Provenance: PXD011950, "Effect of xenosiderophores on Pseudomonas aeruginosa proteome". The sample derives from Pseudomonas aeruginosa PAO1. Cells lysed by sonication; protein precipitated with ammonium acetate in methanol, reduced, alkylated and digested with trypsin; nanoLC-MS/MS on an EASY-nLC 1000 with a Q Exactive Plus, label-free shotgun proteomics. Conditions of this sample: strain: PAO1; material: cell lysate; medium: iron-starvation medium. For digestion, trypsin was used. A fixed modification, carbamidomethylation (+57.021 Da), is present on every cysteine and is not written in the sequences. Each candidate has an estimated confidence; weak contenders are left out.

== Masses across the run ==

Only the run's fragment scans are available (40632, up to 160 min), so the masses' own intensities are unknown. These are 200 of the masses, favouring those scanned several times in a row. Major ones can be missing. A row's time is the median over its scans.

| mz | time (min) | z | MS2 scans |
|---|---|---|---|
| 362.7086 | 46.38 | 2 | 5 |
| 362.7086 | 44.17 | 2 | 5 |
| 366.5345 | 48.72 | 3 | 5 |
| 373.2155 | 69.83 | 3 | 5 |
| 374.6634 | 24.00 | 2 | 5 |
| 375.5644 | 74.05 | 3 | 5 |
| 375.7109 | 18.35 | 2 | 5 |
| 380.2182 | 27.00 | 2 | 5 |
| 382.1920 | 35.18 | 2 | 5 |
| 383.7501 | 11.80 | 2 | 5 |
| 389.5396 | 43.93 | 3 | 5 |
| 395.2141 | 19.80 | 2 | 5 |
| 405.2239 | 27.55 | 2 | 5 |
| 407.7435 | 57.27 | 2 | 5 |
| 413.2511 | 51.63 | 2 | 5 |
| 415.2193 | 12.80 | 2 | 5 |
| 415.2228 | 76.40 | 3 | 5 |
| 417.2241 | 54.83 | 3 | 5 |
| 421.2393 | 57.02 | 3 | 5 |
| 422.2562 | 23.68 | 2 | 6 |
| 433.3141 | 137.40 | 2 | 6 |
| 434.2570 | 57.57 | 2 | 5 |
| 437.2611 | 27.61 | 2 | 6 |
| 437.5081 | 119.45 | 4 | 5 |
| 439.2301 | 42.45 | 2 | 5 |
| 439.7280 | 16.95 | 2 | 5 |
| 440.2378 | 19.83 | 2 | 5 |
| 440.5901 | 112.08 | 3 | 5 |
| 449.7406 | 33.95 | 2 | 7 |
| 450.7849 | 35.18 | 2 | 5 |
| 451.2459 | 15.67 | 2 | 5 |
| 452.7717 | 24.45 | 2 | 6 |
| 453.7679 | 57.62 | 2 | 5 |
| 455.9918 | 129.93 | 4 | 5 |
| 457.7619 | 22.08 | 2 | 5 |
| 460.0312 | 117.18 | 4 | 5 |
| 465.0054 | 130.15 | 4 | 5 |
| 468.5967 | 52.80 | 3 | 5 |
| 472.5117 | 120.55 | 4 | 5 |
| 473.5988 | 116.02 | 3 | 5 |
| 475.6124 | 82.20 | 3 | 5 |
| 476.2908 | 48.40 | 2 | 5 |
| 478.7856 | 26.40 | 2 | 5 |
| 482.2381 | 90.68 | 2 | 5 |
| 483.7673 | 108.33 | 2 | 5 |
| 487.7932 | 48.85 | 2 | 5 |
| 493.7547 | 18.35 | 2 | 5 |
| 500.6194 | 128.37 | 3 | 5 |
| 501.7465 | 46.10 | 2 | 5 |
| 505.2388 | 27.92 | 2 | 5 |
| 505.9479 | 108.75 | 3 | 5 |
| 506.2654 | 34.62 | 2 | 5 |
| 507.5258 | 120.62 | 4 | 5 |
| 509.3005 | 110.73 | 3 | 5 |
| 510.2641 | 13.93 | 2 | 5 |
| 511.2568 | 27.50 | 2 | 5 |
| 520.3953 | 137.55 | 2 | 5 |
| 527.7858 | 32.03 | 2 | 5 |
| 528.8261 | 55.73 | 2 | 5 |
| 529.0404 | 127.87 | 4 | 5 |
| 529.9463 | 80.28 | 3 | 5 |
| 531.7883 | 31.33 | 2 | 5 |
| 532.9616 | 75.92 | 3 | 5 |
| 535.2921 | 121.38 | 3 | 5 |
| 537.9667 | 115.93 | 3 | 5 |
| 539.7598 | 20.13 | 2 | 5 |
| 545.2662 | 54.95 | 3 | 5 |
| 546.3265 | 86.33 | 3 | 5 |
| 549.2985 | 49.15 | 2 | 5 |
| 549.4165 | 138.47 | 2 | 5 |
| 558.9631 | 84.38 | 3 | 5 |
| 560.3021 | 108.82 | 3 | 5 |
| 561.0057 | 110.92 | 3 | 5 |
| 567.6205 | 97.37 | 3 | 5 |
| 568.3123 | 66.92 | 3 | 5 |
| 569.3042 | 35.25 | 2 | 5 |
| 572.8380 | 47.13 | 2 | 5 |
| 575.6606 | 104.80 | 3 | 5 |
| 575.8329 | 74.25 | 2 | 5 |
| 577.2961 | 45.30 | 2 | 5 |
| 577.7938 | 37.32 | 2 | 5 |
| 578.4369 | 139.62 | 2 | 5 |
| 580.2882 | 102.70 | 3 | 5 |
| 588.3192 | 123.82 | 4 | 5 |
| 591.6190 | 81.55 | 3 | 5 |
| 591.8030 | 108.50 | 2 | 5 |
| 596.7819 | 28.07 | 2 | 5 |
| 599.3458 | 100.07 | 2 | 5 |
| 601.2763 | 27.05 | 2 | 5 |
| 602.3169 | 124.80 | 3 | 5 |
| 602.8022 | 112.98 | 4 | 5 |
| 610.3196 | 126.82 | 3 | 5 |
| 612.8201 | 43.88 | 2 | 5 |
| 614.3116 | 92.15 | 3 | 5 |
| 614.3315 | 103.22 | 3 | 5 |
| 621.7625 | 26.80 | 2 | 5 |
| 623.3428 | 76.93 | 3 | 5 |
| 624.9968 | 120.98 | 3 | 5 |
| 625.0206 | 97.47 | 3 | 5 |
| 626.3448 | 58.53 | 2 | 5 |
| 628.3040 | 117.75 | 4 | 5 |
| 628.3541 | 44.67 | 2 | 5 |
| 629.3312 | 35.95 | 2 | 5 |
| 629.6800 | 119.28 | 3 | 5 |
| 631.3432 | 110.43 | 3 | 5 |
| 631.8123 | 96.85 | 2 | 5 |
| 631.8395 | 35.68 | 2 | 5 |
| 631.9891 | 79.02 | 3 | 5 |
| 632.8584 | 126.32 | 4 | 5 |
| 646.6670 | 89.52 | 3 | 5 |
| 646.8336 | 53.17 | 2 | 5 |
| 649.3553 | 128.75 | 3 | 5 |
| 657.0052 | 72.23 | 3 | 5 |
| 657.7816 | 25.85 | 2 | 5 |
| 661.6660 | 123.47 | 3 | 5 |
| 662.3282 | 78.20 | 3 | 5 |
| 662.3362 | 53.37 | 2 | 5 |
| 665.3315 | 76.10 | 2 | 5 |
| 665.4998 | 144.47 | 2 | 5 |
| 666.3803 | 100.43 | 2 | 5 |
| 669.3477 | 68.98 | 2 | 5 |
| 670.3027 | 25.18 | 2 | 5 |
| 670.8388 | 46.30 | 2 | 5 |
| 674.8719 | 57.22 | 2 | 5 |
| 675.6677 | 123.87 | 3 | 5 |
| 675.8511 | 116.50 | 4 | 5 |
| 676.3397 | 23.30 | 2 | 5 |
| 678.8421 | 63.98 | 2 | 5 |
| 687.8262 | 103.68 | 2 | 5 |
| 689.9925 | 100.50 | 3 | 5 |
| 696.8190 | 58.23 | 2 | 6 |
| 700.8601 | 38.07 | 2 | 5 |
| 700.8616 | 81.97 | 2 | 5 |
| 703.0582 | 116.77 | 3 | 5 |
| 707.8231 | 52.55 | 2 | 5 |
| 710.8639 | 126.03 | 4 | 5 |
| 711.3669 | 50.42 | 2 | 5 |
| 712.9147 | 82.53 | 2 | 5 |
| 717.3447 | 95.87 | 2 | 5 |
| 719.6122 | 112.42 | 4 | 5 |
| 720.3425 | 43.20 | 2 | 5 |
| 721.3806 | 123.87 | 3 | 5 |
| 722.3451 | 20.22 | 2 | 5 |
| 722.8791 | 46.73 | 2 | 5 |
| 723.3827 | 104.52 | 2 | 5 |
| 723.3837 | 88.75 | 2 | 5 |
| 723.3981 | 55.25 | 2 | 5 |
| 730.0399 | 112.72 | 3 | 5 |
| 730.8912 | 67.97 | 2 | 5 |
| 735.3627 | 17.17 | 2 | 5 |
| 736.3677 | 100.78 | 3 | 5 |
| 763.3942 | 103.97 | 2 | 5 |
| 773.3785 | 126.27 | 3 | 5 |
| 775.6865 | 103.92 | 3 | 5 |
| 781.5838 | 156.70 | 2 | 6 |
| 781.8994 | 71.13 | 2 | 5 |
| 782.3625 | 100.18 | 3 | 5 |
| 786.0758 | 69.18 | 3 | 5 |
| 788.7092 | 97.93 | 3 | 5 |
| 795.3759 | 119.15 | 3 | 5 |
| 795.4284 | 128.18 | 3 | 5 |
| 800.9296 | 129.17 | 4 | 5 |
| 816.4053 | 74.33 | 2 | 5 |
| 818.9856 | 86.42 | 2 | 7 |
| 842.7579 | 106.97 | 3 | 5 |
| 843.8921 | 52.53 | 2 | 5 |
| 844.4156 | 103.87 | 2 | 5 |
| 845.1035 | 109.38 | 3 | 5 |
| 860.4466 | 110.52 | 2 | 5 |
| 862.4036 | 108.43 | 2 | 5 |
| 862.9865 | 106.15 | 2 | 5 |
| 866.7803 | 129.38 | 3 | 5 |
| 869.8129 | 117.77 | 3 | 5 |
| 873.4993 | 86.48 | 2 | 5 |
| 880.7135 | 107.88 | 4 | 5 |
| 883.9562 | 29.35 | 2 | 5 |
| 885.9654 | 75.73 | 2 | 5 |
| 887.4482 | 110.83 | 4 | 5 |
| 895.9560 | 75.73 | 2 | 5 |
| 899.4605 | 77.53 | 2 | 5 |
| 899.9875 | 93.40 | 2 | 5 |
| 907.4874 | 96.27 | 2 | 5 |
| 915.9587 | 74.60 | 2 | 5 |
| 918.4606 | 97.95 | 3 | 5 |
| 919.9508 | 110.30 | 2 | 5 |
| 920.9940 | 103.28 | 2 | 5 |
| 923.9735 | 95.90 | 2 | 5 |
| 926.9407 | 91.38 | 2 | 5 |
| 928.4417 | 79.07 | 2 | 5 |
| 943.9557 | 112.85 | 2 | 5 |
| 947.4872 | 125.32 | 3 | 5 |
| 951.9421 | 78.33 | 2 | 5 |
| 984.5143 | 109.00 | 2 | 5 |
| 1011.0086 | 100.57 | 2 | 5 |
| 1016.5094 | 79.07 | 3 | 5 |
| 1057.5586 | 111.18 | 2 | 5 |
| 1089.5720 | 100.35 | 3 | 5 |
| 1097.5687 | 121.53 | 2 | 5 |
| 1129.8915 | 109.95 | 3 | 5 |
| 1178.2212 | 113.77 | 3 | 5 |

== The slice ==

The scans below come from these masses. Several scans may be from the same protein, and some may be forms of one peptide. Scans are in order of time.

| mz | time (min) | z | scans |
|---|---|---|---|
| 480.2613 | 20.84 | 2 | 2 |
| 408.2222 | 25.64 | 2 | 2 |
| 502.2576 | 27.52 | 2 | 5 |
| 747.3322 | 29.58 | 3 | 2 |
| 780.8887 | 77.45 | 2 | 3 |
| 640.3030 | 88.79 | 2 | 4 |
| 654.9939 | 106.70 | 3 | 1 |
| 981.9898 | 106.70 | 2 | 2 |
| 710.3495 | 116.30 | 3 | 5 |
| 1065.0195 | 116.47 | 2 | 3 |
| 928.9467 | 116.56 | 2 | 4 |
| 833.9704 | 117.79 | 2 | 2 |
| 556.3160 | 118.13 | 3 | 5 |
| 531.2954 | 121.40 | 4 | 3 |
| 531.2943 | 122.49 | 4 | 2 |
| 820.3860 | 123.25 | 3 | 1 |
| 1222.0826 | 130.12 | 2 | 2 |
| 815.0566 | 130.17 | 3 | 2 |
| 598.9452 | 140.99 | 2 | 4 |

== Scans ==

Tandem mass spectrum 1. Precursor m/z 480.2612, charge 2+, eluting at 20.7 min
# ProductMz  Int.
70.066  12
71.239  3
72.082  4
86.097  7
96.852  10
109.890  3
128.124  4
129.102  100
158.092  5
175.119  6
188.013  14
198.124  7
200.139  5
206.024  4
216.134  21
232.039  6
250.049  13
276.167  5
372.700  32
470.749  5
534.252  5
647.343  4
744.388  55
Assignments: immonium P 70.07 | immonium L/I 86.10 | y1-NH3 158.09 | y1 175.12 | b2-H2O 198.12 | b2 216.13 | y2 276.17 | y6++ 372.70 | y4 534.25 | y5 647.34 | y6 744.39
Likeliest peptide: SKPLEETR 0.99
Source protein: Probable chemotaxis transducer (PA1608, Q9I3B3)

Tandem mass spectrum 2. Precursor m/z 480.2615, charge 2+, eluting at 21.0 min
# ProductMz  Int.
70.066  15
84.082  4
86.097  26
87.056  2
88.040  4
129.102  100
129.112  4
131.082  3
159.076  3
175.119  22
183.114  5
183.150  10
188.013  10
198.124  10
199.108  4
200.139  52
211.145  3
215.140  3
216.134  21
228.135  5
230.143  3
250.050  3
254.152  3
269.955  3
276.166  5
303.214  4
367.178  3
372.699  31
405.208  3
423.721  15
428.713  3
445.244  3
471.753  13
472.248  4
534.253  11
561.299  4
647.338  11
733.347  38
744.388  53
The same precursor as scan 1 and at about the same time. The peaks in common include scan 1's b2, y1, y2, y4, y5, y6 and y6++.
Assignments: immonium P 70.07 | immonium K-NH3 84.08 | immonium L/I 86.10 | immonium R 129.11 | y1 175.12 | int PL-CO 183.15 | b2-H2O 198.12 | b2-NH3 199.11 | int PL 211.15 | b2 216.13 | y2 276.17 | y6++ 372.70 | y3 405.21 | precursor-NH3++ 471.75 | y4 534.25 | y5 647.34 | y6 744.39
Likeliest peptide: SKPLEETR 0.99
Source protein: Probable chemotaxis transducer (PA1608, Q9I3B3)

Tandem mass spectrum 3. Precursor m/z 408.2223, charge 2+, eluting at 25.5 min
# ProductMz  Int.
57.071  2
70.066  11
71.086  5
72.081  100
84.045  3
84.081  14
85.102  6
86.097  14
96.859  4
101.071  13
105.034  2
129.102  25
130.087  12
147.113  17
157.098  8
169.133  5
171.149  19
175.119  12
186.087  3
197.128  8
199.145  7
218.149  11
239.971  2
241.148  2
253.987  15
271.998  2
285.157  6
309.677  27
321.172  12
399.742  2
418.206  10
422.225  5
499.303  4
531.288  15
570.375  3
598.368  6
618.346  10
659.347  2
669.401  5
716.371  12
Assignments: immonium V 72.08 | immonium E-H2O 84.05 | immonium L/I 86.10 | immonium Q 101.07 | a2 129.10 | b2 157.10 | y1 175.12 | int GQ 186.09 | b3 285.16 | y5-H2O++ 321.17 | y3 418.21 | y4 531.29 | y5 659.35 | y6 716.37
Likeliest peptide: VGQINER 0.98
Source protein: Probable chemotaxis transducer (PA1608, Q9I3B3)

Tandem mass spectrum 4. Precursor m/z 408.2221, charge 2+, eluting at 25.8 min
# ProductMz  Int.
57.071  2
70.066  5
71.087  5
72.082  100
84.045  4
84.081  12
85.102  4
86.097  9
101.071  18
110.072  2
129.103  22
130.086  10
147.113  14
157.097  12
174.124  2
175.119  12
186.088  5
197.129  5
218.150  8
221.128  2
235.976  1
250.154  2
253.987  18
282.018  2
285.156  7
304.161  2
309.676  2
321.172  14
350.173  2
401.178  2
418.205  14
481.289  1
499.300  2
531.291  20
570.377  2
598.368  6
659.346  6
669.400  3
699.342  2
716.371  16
Same precursor as scan 3 and at about the same time. Shared peaks include scan 3's b2, b3, y1, y3, y4, y5 and y6.
Assignments: immonium V 72.08 | immonium E-H2O 84.05 | immonium L/I 86.10 | immonium Q 101.07 | a2 129.10 | b2 157.10 | y1 175.12 | int GQ 186.09 | b3 285.16 | y2 304.16 | y5-H2O++ 321.17 | y6-NH3++ 350.17 | y3-NH3 401.18 | y3 418.21 | y4 531.29 | y5 659.35 | y6-NH3 699.34 | y6 716.37
Likeliest peptide: VGQINER 0.99
Source protein: Probable chemotaxis transducer (PA1608, Q9I3B3)

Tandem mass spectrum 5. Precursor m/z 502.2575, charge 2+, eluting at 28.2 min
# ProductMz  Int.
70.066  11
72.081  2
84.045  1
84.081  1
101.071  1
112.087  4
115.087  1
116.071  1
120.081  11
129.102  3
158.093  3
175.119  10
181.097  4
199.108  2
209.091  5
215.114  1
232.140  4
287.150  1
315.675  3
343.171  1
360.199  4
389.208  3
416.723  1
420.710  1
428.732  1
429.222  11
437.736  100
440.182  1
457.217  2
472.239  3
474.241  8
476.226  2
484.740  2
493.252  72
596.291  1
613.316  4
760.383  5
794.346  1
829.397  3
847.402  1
Assignments: immonium P 70.07 | immonium E-H2O 84.05 | immonium Q 101.07 | immonium R-NH3 112.09 | immonium F 120.08 | y1-NH3 158.09 | y1 175.12 | a2 199.11 | b2-H2O 209.09 | y2-NH3 215.11 | y2 232.14 | y5++ 315.68 | y3-NH3 343.17 | y3 360.20 | y6++ 389.21 | y7-NH3++ 429.22 | y7++ 437.74 | y4-NH3 457.22 | y4 474.24 | precursor-H2O++ 493.25 | y5-NH3 613.32 | y6-NH3 760.38 | b7 829.40
Likeliest peptide: EPFRNQGR 0.99
Source protein: Ferredoxin--NADP reductase (fpr, Q9HYK7)

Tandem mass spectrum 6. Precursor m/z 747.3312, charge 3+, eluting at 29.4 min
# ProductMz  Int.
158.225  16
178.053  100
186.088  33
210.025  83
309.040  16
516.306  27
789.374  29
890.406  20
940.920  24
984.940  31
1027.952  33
Assignments: b2 186.09 | y4 516.31 | y15++ 789.37 | y17++ 890.41 | y18++ 940.92 | y20++ 1027.95
Likeliest peptide: NASSTSDASSASEQSAQN(deam)GRQR 0.60
Source protein: Probable chemotaxis transducer (PA1608, Q9I3B3), if the peptide is right

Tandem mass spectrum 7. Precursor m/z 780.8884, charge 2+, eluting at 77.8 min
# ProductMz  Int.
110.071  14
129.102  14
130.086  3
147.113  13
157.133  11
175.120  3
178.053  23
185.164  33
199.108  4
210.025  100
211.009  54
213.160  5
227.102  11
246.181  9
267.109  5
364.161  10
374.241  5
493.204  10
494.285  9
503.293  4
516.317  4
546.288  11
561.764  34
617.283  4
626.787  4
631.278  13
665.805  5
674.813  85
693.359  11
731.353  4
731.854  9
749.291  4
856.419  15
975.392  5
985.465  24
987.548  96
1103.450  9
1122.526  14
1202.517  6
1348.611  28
Assignments: immonium H 110.07 | y1-H2O 129.10 | y1-NH3 130.09 | y1 147.11 | a2 185.16 | int PE-CO 199.11 | b2 213.16 | int PE 227.10 | y2 246.18 | int EH 267.11 | int PEH 364.16 | y3 374.24 | int PEHE 493.20 | y5 546.29 | y9++ 561.76 | y10-H2O++ 617.28 | y11-H2O++ 665.81 | y11++ 674.81 | y6 693.36 | y12++ 731.35 | y7 856.42 | y8 985.47 | y9 1122.53 | y11 1348.61
Likeliest peptide: VLPEHEYFGDQVK 0.99
Source protein: Ferredoxin--NADP reductase (fpr, Q9HYK7)

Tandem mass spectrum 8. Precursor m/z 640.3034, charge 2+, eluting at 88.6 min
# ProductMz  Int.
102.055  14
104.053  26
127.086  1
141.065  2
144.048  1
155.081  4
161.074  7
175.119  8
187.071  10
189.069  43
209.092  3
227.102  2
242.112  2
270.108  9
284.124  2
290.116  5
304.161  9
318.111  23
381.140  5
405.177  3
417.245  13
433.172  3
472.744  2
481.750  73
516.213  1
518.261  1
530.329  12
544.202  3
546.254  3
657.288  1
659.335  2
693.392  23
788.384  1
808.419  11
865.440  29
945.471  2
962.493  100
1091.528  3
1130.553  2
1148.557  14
Assignments: immonium E 102.06 | immonium M 104.05 | int PG-CO 127.09 | int PG 155.08 | a2 161.07 | y1 175.12 | int GE 187.07 | b2 189.07 | int EP-H2O 209.09 | int EP 227.10 | int PGD 270.11 | int GEP 284.12 | a3 290.12 | y2 304.16 | b3 318.11 | y3 417.25 | int PGDY 433.17 | y8-H2O++ 472.74 | y8++ 481.75 | y4 530.33 | int PGDYL 546.25 | int PGDYLI 659.34 | y5 693.39 | y6 808.42 | y7 865.44 | y8-NH3 945.47 | y8 962.49 | y9 1091.53 | y10-H2O 1130.55 | y10 1148.56
Likeliest peptide: MGEPGDYLIER 0.99
Source protein: Ferredoxin--NADP reductase (fpr, Q9HYK7)

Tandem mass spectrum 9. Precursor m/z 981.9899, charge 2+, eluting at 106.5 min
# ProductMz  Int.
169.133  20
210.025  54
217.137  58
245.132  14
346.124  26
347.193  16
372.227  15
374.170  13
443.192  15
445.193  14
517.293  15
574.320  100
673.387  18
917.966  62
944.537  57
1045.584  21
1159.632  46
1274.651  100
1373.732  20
Assignments: a2 217.14 | b2 245.13 | int SEE 346.12 | y3 347.19 | b4-H2O 443.19 | int SEEV 445.19 | y5 517.29 | y6 574.32 | y7 673.39 | y10 944.54 | y11 1045.58 | y12 1159.63 | y13 1274.65 | y14 1373.73
Likeliest peptide: LMSEEVDNTSALVGGLAEK 0.99
Source protein: Probable chemotaxis transducer (PA1608, Q9I3B3)

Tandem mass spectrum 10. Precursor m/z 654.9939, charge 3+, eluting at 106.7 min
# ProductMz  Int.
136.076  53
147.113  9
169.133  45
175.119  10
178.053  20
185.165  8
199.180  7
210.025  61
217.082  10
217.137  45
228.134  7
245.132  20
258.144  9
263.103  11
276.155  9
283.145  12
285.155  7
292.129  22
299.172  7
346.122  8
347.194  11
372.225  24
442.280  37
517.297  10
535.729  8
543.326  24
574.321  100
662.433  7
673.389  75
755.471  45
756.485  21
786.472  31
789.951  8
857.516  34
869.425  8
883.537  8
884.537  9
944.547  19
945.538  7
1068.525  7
Same neutral mass as scan 9, at another charge and at about the same time. Recurring here: that scan's b2, y3, y5, y6, y7 and y10.
Assignments: y1 147.11 | int SE 217.08 | a2 217.14 | int GGL 228.13 | b2 245.13 | y2-H2O 258.14 | y2 276.16 | int GGLA 299.17 | y3 347.19 | y5 517.30 | y6 574.32 | y7 673.39 | y8 786.47 | y9 857.52 | y10 944.55
Likeliest peptide: LMSEEVDNTSALVGGLAEK 0.99
Source protein: Probable chemotaxis transducer (PA1608, Q9I3B3)

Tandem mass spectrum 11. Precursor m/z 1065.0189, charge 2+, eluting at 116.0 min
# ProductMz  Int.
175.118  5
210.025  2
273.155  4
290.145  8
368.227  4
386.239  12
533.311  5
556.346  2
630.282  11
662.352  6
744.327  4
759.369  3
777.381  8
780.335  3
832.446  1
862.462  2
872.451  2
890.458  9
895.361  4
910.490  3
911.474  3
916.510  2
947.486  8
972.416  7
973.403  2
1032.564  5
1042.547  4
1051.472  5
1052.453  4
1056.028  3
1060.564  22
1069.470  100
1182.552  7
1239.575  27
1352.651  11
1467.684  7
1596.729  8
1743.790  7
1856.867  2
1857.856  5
Assignments: y1 175.12 | b3 273.16 | y2 290.15 | b4-H2O 368.23 | b4 386.24 | b5 533.31 | y5 630.28 | b6 662.35 | y6 744.33 | b7-H2O 759.37 | b7 777.38 | a8 862.46 | b8-H2O 872.45 | b8 890.46 | b9 947.49 | y8 972.42 | a10 1032.56 | b10-H2O 1042.55 | y9-H2O 1051.47 | y9-NH3 1052.45 | b10 1060.56 | y9 1069.47 | y10 1182.55 | y11 1239.58 | y12 1352.65 | y13 1467.68 | y14 1596.73 | y15 1743.79 | y16 1856.87
Likeliest peptide: SGKLFEDIGLPPMNPQDDR 0.99
Source protein: Ferredoxin--NADP reductase (fpr, Q9HYK7)

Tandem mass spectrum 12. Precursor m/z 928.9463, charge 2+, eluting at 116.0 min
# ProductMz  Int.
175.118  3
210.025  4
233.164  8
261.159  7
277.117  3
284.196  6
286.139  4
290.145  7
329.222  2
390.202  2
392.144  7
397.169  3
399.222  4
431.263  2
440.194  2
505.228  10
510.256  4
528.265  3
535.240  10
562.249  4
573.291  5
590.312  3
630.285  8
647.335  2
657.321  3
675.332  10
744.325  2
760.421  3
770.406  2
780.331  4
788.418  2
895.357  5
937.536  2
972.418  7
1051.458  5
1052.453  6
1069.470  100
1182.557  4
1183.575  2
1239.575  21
Relative to scan 11, this peptide measures about 272.15 Da lighter. Shared peaks include that scan's y1, y2, y5, y6, y8, y9, y10 and y11. Shifted by that mass: scan 11's b5 to 261.16 (b2 here), b6 to 390.20 (b3 here), b7 to 505.23 (b4 here), b9 to 675.33 (b6 here), b10 to 788.42 (b7 here).
Assignments: y1 175.12 | a2 233.16 | b2 261.16 | int FE 277.12 | int IGL 284.20 | int DIG 286.14 | y2 290.15 | b3 390.20 | int FED 392.14 | int DIGL 399.22 | int PPMN 440.19 | b4 505.23 | y9++ 535.24 | y5 630.29 | a6 647.34 | b6-H2O 657.32 | b6 675.33 | y6 744.33 | a7 760.42 | b7-H2O 770.41 | b7 788.42 | y8 972.42 | y9-H2O 1051.46 | y9-NH3 1052.45 | y9 1069.47 | y10 1182.56 | y11 1239.58
Likeliest peptide: LFEDIGLPPMNPQDDR 0.99
Source protein: Ferredoxin--NADP reductase (fpr, Q9HYK7)

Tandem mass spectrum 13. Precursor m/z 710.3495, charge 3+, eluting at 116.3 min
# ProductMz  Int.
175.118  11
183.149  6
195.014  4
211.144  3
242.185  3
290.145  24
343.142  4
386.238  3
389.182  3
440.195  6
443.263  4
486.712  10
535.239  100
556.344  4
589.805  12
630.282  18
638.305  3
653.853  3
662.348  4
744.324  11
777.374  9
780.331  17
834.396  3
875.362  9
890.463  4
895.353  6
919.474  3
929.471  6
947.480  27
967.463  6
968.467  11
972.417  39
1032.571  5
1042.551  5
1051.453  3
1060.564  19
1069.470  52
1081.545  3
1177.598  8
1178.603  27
The same neutral mass as scan 11, at another charge and at about the same time. Recurring here: scan 11's b9, b10, y1, y2, y5, y6, y8 and y9.
Assignments: y1 175.12 | int LP-CO 183.15 | int LP 211.14 | int KL 242.19 | y2 290.15 | int PMN 343.14 | b4 386.24 | int PPMN 440.20 | y8++ 486.71 | y9++ 535.24 | y5 630.28 | b6 662.35 | y6 744.32 | b7 777.37 | y7 875.36 | b8 890.46 | b9-H2O 929.47 | b9 947.48 | y8 972.42 | a10 1032.57 | b10-H2O 1042.55 | y9-H2O 1051.45 | b10 1060.56 | y9 1069.47
Likeliest peptide: SGKLFEDIGLPPMNPQDDR 0.99
Source protein: Ferredoxin--NADP reductase (fpr, Q9HYK7)

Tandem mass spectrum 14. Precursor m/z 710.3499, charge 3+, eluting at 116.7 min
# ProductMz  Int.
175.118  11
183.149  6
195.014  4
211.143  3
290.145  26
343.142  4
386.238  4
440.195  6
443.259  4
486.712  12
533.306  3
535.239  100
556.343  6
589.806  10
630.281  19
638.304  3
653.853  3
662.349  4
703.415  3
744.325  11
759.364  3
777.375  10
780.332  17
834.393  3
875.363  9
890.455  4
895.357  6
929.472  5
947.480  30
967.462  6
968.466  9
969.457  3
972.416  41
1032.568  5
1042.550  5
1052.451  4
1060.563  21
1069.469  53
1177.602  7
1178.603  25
Same precursor as scan 13 and at about the same time. The peaks in common include that scan's y2, y5, y6, y7, y8, y8++, y9 and y9++.
Assignments: y1 175.12 | int LP-CO 183.15 | int LP 211.14 | y2 290.15 | int PMN 343.14 | b4 386.24 | int PPMN 440.20 | y8++ 486.71 | b5 533.31 | y9++ 535.24 | y5 630.28 | b6 662.35 | y6 744.33 | b7-H2O 759.36 | b7 777.38 | y7 875.36 | b8 890.46 | b9-H2O 929.47 | b9 947.48 | y8 972.42 | a10 1032.57 | b10-H2O 1042.55 | y9-NH3 1052.45 | b10 1060.56 | y9 1069.47
Likeliest peptide: SGKLFEDIGLPPMNPQDDR 0.99
Source protein: Ferredoxin--NADP reductase (fpr, Q9HYK7)

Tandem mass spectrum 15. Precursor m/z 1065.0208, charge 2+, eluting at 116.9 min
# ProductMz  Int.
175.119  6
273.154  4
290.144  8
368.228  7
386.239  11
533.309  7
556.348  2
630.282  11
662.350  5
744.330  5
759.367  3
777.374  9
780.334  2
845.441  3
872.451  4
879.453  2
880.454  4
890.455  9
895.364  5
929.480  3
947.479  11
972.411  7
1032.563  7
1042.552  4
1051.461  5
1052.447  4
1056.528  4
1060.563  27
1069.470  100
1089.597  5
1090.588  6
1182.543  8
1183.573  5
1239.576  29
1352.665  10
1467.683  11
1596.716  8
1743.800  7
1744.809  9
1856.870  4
The same neutral mass as scan 13, in a different charge state. Recurring here: that scan's b9, b10, y1, y2, y5, y6, y8 and y9.
Assignments: y1 175.12 | b3 273.15 | y2 290.14 | b4-H2O 368.23 | b4 386.24 | b5 533.31 | y5 630.28 | b6 662.35 | y6 744.33 | b7-H2O 759.37 | b7 777.37 | b8-H2O 872.45 | b8 890.46 | b9-H2O 929.48 | b9 947.48 | y8 972.41 | a10 1032.56 | b10-H2O 1042.55 | y9-H2O 1051.46 | y9-NH3 1052.45 | b10 1060.56 | y9 1069.47 | y10 1182.54 | y11 1239.58 | y12 1352.67 | y13 1467.68 | y14 1596.72 | y15 1743.80 | y15 iso1 1744.81 | y16 1856.87
Likeliest peptide: SGKLFEDIGLPPMNPQDDR 0.99
Source protein: Ferredoxin--NADP reductase (fpr, Q9HYK7)

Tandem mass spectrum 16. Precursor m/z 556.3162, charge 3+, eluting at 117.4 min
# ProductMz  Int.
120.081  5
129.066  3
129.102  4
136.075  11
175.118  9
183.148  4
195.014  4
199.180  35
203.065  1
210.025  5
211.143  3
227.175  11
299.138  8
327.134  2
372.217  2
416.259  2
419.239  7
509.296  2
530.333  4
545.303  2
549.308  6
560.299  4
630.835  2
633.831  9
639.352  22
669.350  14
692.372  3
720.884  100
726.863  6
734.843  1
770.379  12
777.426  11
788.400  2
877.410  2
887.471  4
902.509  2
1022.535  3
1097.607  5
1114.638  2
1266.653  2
Assignments: immonium F 120.08 | immonium Y 136.08 | y1 175.12 | int PL-CO 183.15 | a2 199.18 | int PL 211.14 | b2 227.18 | int YY-CO 299.14 | int YY 327.13 | y3 419.24 | y8++ 509.30 | y9-NH3++ 549.31 | y10-NH3++ 630.84 | y10++ 639.35 | y11++ 720.88 | y12++ 777.43 | y6-NH3 788.40 | y7-NH3 887.47 | y9-NH3 1097.61 | y9 1114.64
Likeliest peptide: LIYYPLVTREPFR 0.99
Source protein: Ferredoxin--NADP reductase (fpr, Q9HYK7)

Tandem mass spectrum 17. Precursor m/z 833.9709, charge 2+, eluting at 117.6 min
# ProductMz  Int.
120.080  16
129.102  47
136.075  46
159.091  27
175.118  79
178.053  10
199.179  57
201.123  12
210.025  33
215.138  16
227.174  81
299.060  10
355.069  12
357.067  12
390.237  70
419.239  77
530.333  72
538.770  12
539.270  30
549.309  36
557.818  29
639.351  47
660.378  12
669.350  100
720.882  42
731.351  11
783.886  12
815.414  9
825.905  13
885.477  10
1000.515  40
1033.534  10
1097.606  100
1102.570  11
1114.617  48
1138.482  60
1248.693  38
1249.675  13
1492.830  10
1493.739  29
The same neutral mass as scan 16, at another charge and at about the same time. The peaks in common include that scan's b2, y1, y3, y10++ and y11++.
Assignments: immonium F 120.08 | immonium Y 136.08 | y1 175.12 | a2 199.18 | int VT 201.12 | b2 227.17 | b3 390.24 | y3 419.24 | y9-NH3++ 549.31 | y9++ 557.82 | y10++ 639.35 | y11++ 720.88 | y9-NH3 1097.61 | b10 1248.69
Likeliest peptide: LIYYPLVTREPFR 0.90
Source protein: Ferredoxin--NADP reductase (fpr, Q9HYK7)

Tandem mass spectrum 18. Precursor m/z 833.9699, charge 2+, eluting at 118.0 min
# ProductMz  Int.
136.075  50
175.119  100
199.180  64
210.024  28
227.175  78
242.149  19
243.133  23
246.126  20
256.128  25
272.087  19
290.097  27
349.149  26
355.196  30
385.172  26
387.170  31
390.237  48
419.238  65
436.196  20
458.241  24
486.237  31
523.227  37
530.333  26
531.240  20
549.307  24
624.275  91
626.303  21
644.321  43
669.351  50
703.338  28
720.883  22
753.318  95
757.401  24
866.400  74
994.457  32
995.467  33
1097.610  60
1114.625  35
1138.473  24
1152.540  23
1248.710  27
Same neutral mass as scan 16, at another charge. The peaks in common include that scan's b2, y1, y3, y9 and y11++.
Assignments: immonium Y 136.08 | y1 175.12 | a2 199.18 | b2 227.18 | b3 390.24 | y3 419.24 | y9-NH3++ 549.31 | y11++ 720.88 | y9-NH3 1097.61 | y9 1114.63
Likeliest peptide: LIYYPLVTREPFR 0.90
Source protein: Ferredoxin--NADP reductase (fpr, Q9HYK7)

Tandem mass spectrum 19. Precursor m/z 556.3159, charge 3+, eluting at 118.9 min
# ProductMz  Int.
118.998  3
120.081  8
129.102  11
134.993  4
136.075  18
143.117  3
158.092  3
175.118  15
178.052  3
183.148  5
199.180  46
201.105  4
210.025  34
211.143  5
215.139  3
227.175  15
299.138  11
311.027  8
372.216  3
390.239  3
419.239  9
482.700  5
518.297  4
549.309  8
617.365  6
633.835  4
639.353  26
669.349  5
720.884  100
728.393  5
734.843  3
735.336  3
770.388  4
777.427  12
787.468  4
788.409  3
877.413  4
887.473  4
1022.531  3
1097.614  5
The same neutral mass as scan 18, in a different charge state. Recurring here: that scan's b2, b3, y1, y3 and y11++.
Assignments: immonium F 120.08 | immonium Y 136.08 | y1-NH3 158.09 | y1 175.12 | int PL-CO 183.15 | a2 199.18 | int PL 211.14 | b2 227.18 | b3 390.24 | y3 419.24 | y9-NH3++ 549.31 | y10++ 639.35 | y11++ 720.88 | y12++ 777.43 | y6-NH3 788.41 | y7-NH3 887.47 | y9-NH3 1097.61
Likeliest peptide: LIYYPLVTREPFR 0.90
Source protein: Ferredoxin--NADP reductase (fpr, Q9HYK7)

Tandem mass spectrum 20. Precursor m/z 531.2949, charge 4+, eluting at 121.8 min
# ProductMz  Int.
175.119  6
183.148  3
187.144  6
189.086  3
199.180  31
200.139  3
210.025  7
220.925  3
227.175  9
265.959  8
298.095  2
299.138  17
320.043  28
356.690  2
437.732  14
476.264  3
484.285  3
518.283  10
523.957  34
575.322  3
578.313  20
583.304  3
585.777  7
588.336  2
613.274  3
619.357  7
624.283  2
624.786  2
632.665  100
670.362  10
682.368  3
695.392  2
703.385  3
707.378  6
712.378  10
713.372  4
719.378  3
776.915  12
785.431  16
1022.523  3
Relative to scan 17, the neutral mass is about 455.22 Da heavier. Recurring here: that scan's b2 and y1. Shifted by that mass, divided by the ion's charge: that scan's y9++ to 785.43 (y13++ here).
Assignments: y1 175.12 | a2 199.18 | b2 227.18 | y7++ 437.73 | y13+++ 523.96 | y14+++ 578.31 | y15+++ 632.67 | y16+++ 670.36 | y13-NH3++ 776.92 | y13++ 785.43
Likeliest peptide: LIYYPLVTREPFRNQGR 0.90
Source protein: Ferredoxin--NADP reductase (fpr, Q9HYK7)

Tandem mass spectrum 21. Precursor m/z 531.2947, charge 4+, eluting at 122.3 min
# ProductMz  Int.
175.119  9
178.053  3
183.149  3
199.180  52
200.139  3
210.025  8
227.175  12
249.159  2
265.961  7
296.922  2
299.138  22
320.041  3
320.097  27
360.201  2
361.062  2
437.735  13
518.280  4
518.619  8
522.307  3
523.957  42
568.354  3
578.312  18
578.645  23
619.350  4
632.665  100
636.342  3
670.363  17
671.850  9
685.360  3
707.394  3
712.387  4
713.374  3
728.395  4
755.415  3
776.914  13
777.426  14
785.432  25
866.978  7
The same precursor as scan 20 and at about the same time. Recurring here: that scan's b2, y1, y7++, y13++, y13+++, y14+++, y15+++ and y16+++.
Assignments: y1 175.12 | a2 199.18 | b2 227.18 | y3 360.20 | y7++ 437.74 | y13+++ 523.96 | y14+++ 578.31 | y14+++ iso1 578.65 | y15+++ 632.67 | y16+++ 670.36 | y11-NH3++ 671.85 | y12-NH3++ 728.40 | y13-NH3++ 776.91 | y13++ 785.43
Likeliest peptide: LIYYPLVTREPFRNQGR 0.99
Source protein: Ferredoxin--NADP reductase (fpr, Q9HYK7)

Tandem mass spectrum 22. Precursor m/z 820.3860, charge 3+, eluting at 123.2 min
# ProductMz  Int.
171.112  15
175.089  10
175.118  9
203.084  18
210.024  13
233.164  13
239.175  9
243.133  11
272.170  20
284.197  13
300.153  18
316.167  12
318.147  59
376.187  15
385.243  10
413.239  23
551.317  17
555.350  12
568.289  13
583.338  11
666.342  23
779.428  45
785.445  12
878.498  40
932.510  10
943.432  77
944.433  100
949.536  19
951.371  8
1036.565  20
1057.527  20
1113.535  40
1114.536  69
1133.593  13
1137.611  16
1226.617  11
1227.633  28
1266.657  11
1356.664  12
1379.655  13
Assignments: a2 175.09 | b2 203.08 | int AVL 284.20 | b3 316.17 | y5 551.32 | y6 666.34 | y7 779.43 | y8 878.50 | y9-NH3 932.51 | y9 949.54 | b9 951.37 | y10 1036.57 | y11 1137.61 | y12 1266.66
Likeliest peptide: AMICGSPSM(ox)LEETSAVLDSFGLK 0.98
Source protein: Ferredoxin--NADP reductase (fpr, Q9HYK7)

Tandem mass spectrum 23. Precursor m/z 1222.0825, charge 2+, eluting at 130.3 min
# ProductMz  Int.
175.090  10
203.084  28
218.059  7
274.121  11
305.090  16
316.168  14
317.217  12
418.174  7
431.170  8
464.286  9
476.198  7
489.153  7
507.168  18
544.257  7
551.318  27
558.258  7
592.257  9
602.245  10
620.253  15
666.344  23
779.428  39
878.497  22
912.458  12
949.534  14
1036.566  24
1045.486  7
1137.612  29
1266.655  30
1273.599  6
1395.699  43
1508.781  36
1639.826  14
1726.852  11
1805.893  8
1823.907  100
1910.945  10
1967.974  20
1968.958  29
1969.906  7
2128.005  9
Relative to scan 22, the neutral mass is about 15.99 Da lighter. The peaks in common include scan 22's y5, y6, y7, y8, y9, y10, y11 and y12.
Assignments: a2 175.09 | b2 203.08 | int CG 218.06 | int IC 274.12 | int CGS 305.09 | b3 316.17 | y3 317.22 | int ICGS 418.17 | y4 464.29 | b4 476.20 | y5 551.32 | int PSMLE 558.26 | a6 592.26 | b6-H2O 602.25 | b6 620.25 | y6 666.34 | y7 779.43 | y8 878.50 | y17++ 912.46 | y9 949.53 | y10 1036.57 | y11 1137.61 | y12 1266.66 | y13 1395.70 | y14 1508.78 | y15 1639.83 | y16 1726.85 | y17-H2O 1805.89 | y17 1823.91 | y18 1910.95 | y19 1967.97 | y20 2128.01
Likeliest peptide: AMICGSPSMLEETSAVLDSFGLK 0.99
Source protein: Ferredoxin--NADP reductase (fpr, Q9HYK7)

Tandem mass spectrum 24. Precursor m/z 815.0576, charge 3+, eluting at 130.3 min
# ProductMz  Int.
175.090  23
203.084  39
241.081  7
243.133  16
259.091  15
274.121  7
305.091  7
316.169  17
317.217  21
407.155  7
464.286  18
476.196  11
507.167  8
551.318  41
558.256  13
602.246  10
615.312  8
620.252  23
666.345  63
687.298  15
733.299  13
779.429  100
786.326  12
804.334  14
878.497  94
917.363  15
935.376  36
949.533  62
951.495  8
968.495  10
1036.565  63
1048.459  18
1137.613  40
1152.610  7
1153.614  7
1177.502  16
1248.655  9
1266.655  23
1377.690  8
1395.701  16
The same neutral mass as scan 23, in a different charge state and at about the same time. Shared peaks include that scan's y6, y7, y8, y9, y10, y11, y12 and y13.
Assignments: a2 175.09 | b2 203.08 | int EE-H2O 241.08 | int LE 243.13 | int EE 259.09 | int IC 274.12 | int CGS 305.09 | b3 316.17 | y3 317.22 | int DSFG 407.16 | y4 464.29 | b4 476.20 | y5 551.32 | int PSMLE 558.26 | b6-H2O 602.25 | b6 620.25 | y6 666.35 | int PSMLEE 687.30 | y7 779.43 | b8-H2O 786.33 | b8 804.33 | y8 878.50 | b9-H2O 917.36 | b9 935.38 | y9 949.53 | y10 1036.57 | b10 1048.46 | y11 1137.61 | b11 1177.50 | y12-H2O 1248.66 | y12 1266.66 | y13-H2O 1377.69 | y13 1395.70
Likeliest peptide: AMICGSPSMLEETSAVLDSFGLK 0.99
Source protein: Ferredoxin--NADP reductase (fpr, Q9HYK7)

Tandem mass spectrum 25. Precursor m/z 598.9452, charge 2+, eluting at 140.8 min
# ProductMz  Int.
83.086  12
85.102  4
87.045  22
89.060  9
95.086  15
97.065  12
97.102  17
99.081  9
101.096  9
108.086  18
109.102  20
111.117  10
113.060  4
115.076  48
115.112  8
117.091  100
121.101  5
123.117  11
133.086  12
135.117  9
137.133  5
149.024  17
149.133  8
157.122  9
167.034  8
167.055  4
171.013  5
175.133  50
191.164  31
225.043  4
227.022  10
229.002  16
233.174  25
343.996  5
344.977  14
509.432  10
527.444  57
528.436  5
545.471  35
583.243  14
Assignments: none made
Likeliest peptide: none found

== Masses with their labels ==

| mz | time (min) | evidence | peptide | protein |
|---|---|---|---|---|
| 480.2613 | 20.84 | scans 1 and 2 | SKPLEETR | Probable chemotaxis transducer (Q9I3B3) |
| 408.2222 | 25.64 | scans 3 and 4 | VGQINER | Probable chemotaxis transducer (Q9I3B3) |
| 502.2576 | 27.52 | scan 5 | EPFRNQGR | fpr |
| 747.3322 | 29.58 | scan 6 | NASSTSDASSASEQSAQN(deam)GRQR (uncertain) | Probable chemotaxis transducer (Q9I3B3), if the peptide is right |
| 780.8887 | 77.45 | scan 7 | VLPEHEYFGDQVK | fpr |
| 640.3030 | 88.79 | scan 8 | MGEPGDYLIER | fpr |
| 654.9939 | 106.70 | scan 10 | LMSEEVDNTSALVGGLAEK | Probable chemotaxis transducer (Q9I3B3) |
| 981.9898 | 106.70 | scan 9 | LMSEEVDNTSALVGGLAEK | Probable chemotaxis transducer (Q9I3B3) |
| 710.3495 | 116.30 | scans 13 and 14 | SGKLFEDIGLPPMNPQDDR | fpr |
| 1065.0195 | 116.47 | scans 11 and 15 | SGKLFEDIGLPPMNPQDDR | fpr |
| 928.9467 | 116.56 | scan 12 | LFEDIGLPPMNPQDDR | fpr |
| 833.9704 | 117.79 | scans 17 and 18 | LIYYPLVTREPFR | fpr |
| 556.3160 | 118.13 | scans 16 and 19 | LIYYPLVTREPFR | fpr |
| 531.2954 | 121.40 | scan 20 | LIYYPLVTREPFRNQGR | fpr |
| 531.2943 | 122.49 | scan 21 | LIYYPLVTREPFRNQGR | fpr |
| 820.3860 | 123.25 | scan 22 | AMICGSPSM(ox)LEETSAVLDSFGLK | fpr |
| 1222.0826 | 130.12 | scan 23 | AMICGSPSMLEETSAVLDSFGLK | fpr |
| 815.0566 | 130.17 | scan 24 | AMICGSPSMLEETSAVLDSFGLK | fpr |
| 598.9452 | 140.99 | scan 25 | unknown | - |

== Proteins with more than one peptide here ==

- Scans 1, 2, 3, 4, 9 and 10: 3 peptides of Probable chemotaxis transducer (PA1608, Q9I3B3). These scans cover residues 138-145, 349-367 and 473-479 of its 541 residues. Scan 6 may belong here too.
- Scans 5, 7, 8, 11, 12, 13, 14, 15, 16, 17, 18, 19, 20, 21, 22, 23 and 24: 8 peptides of Ferredoxin--NADP reductase (fpr, Q9HYK7). These scans cover residues 159-171, 174-190, 197-238 and 243-253 of its 258 residues.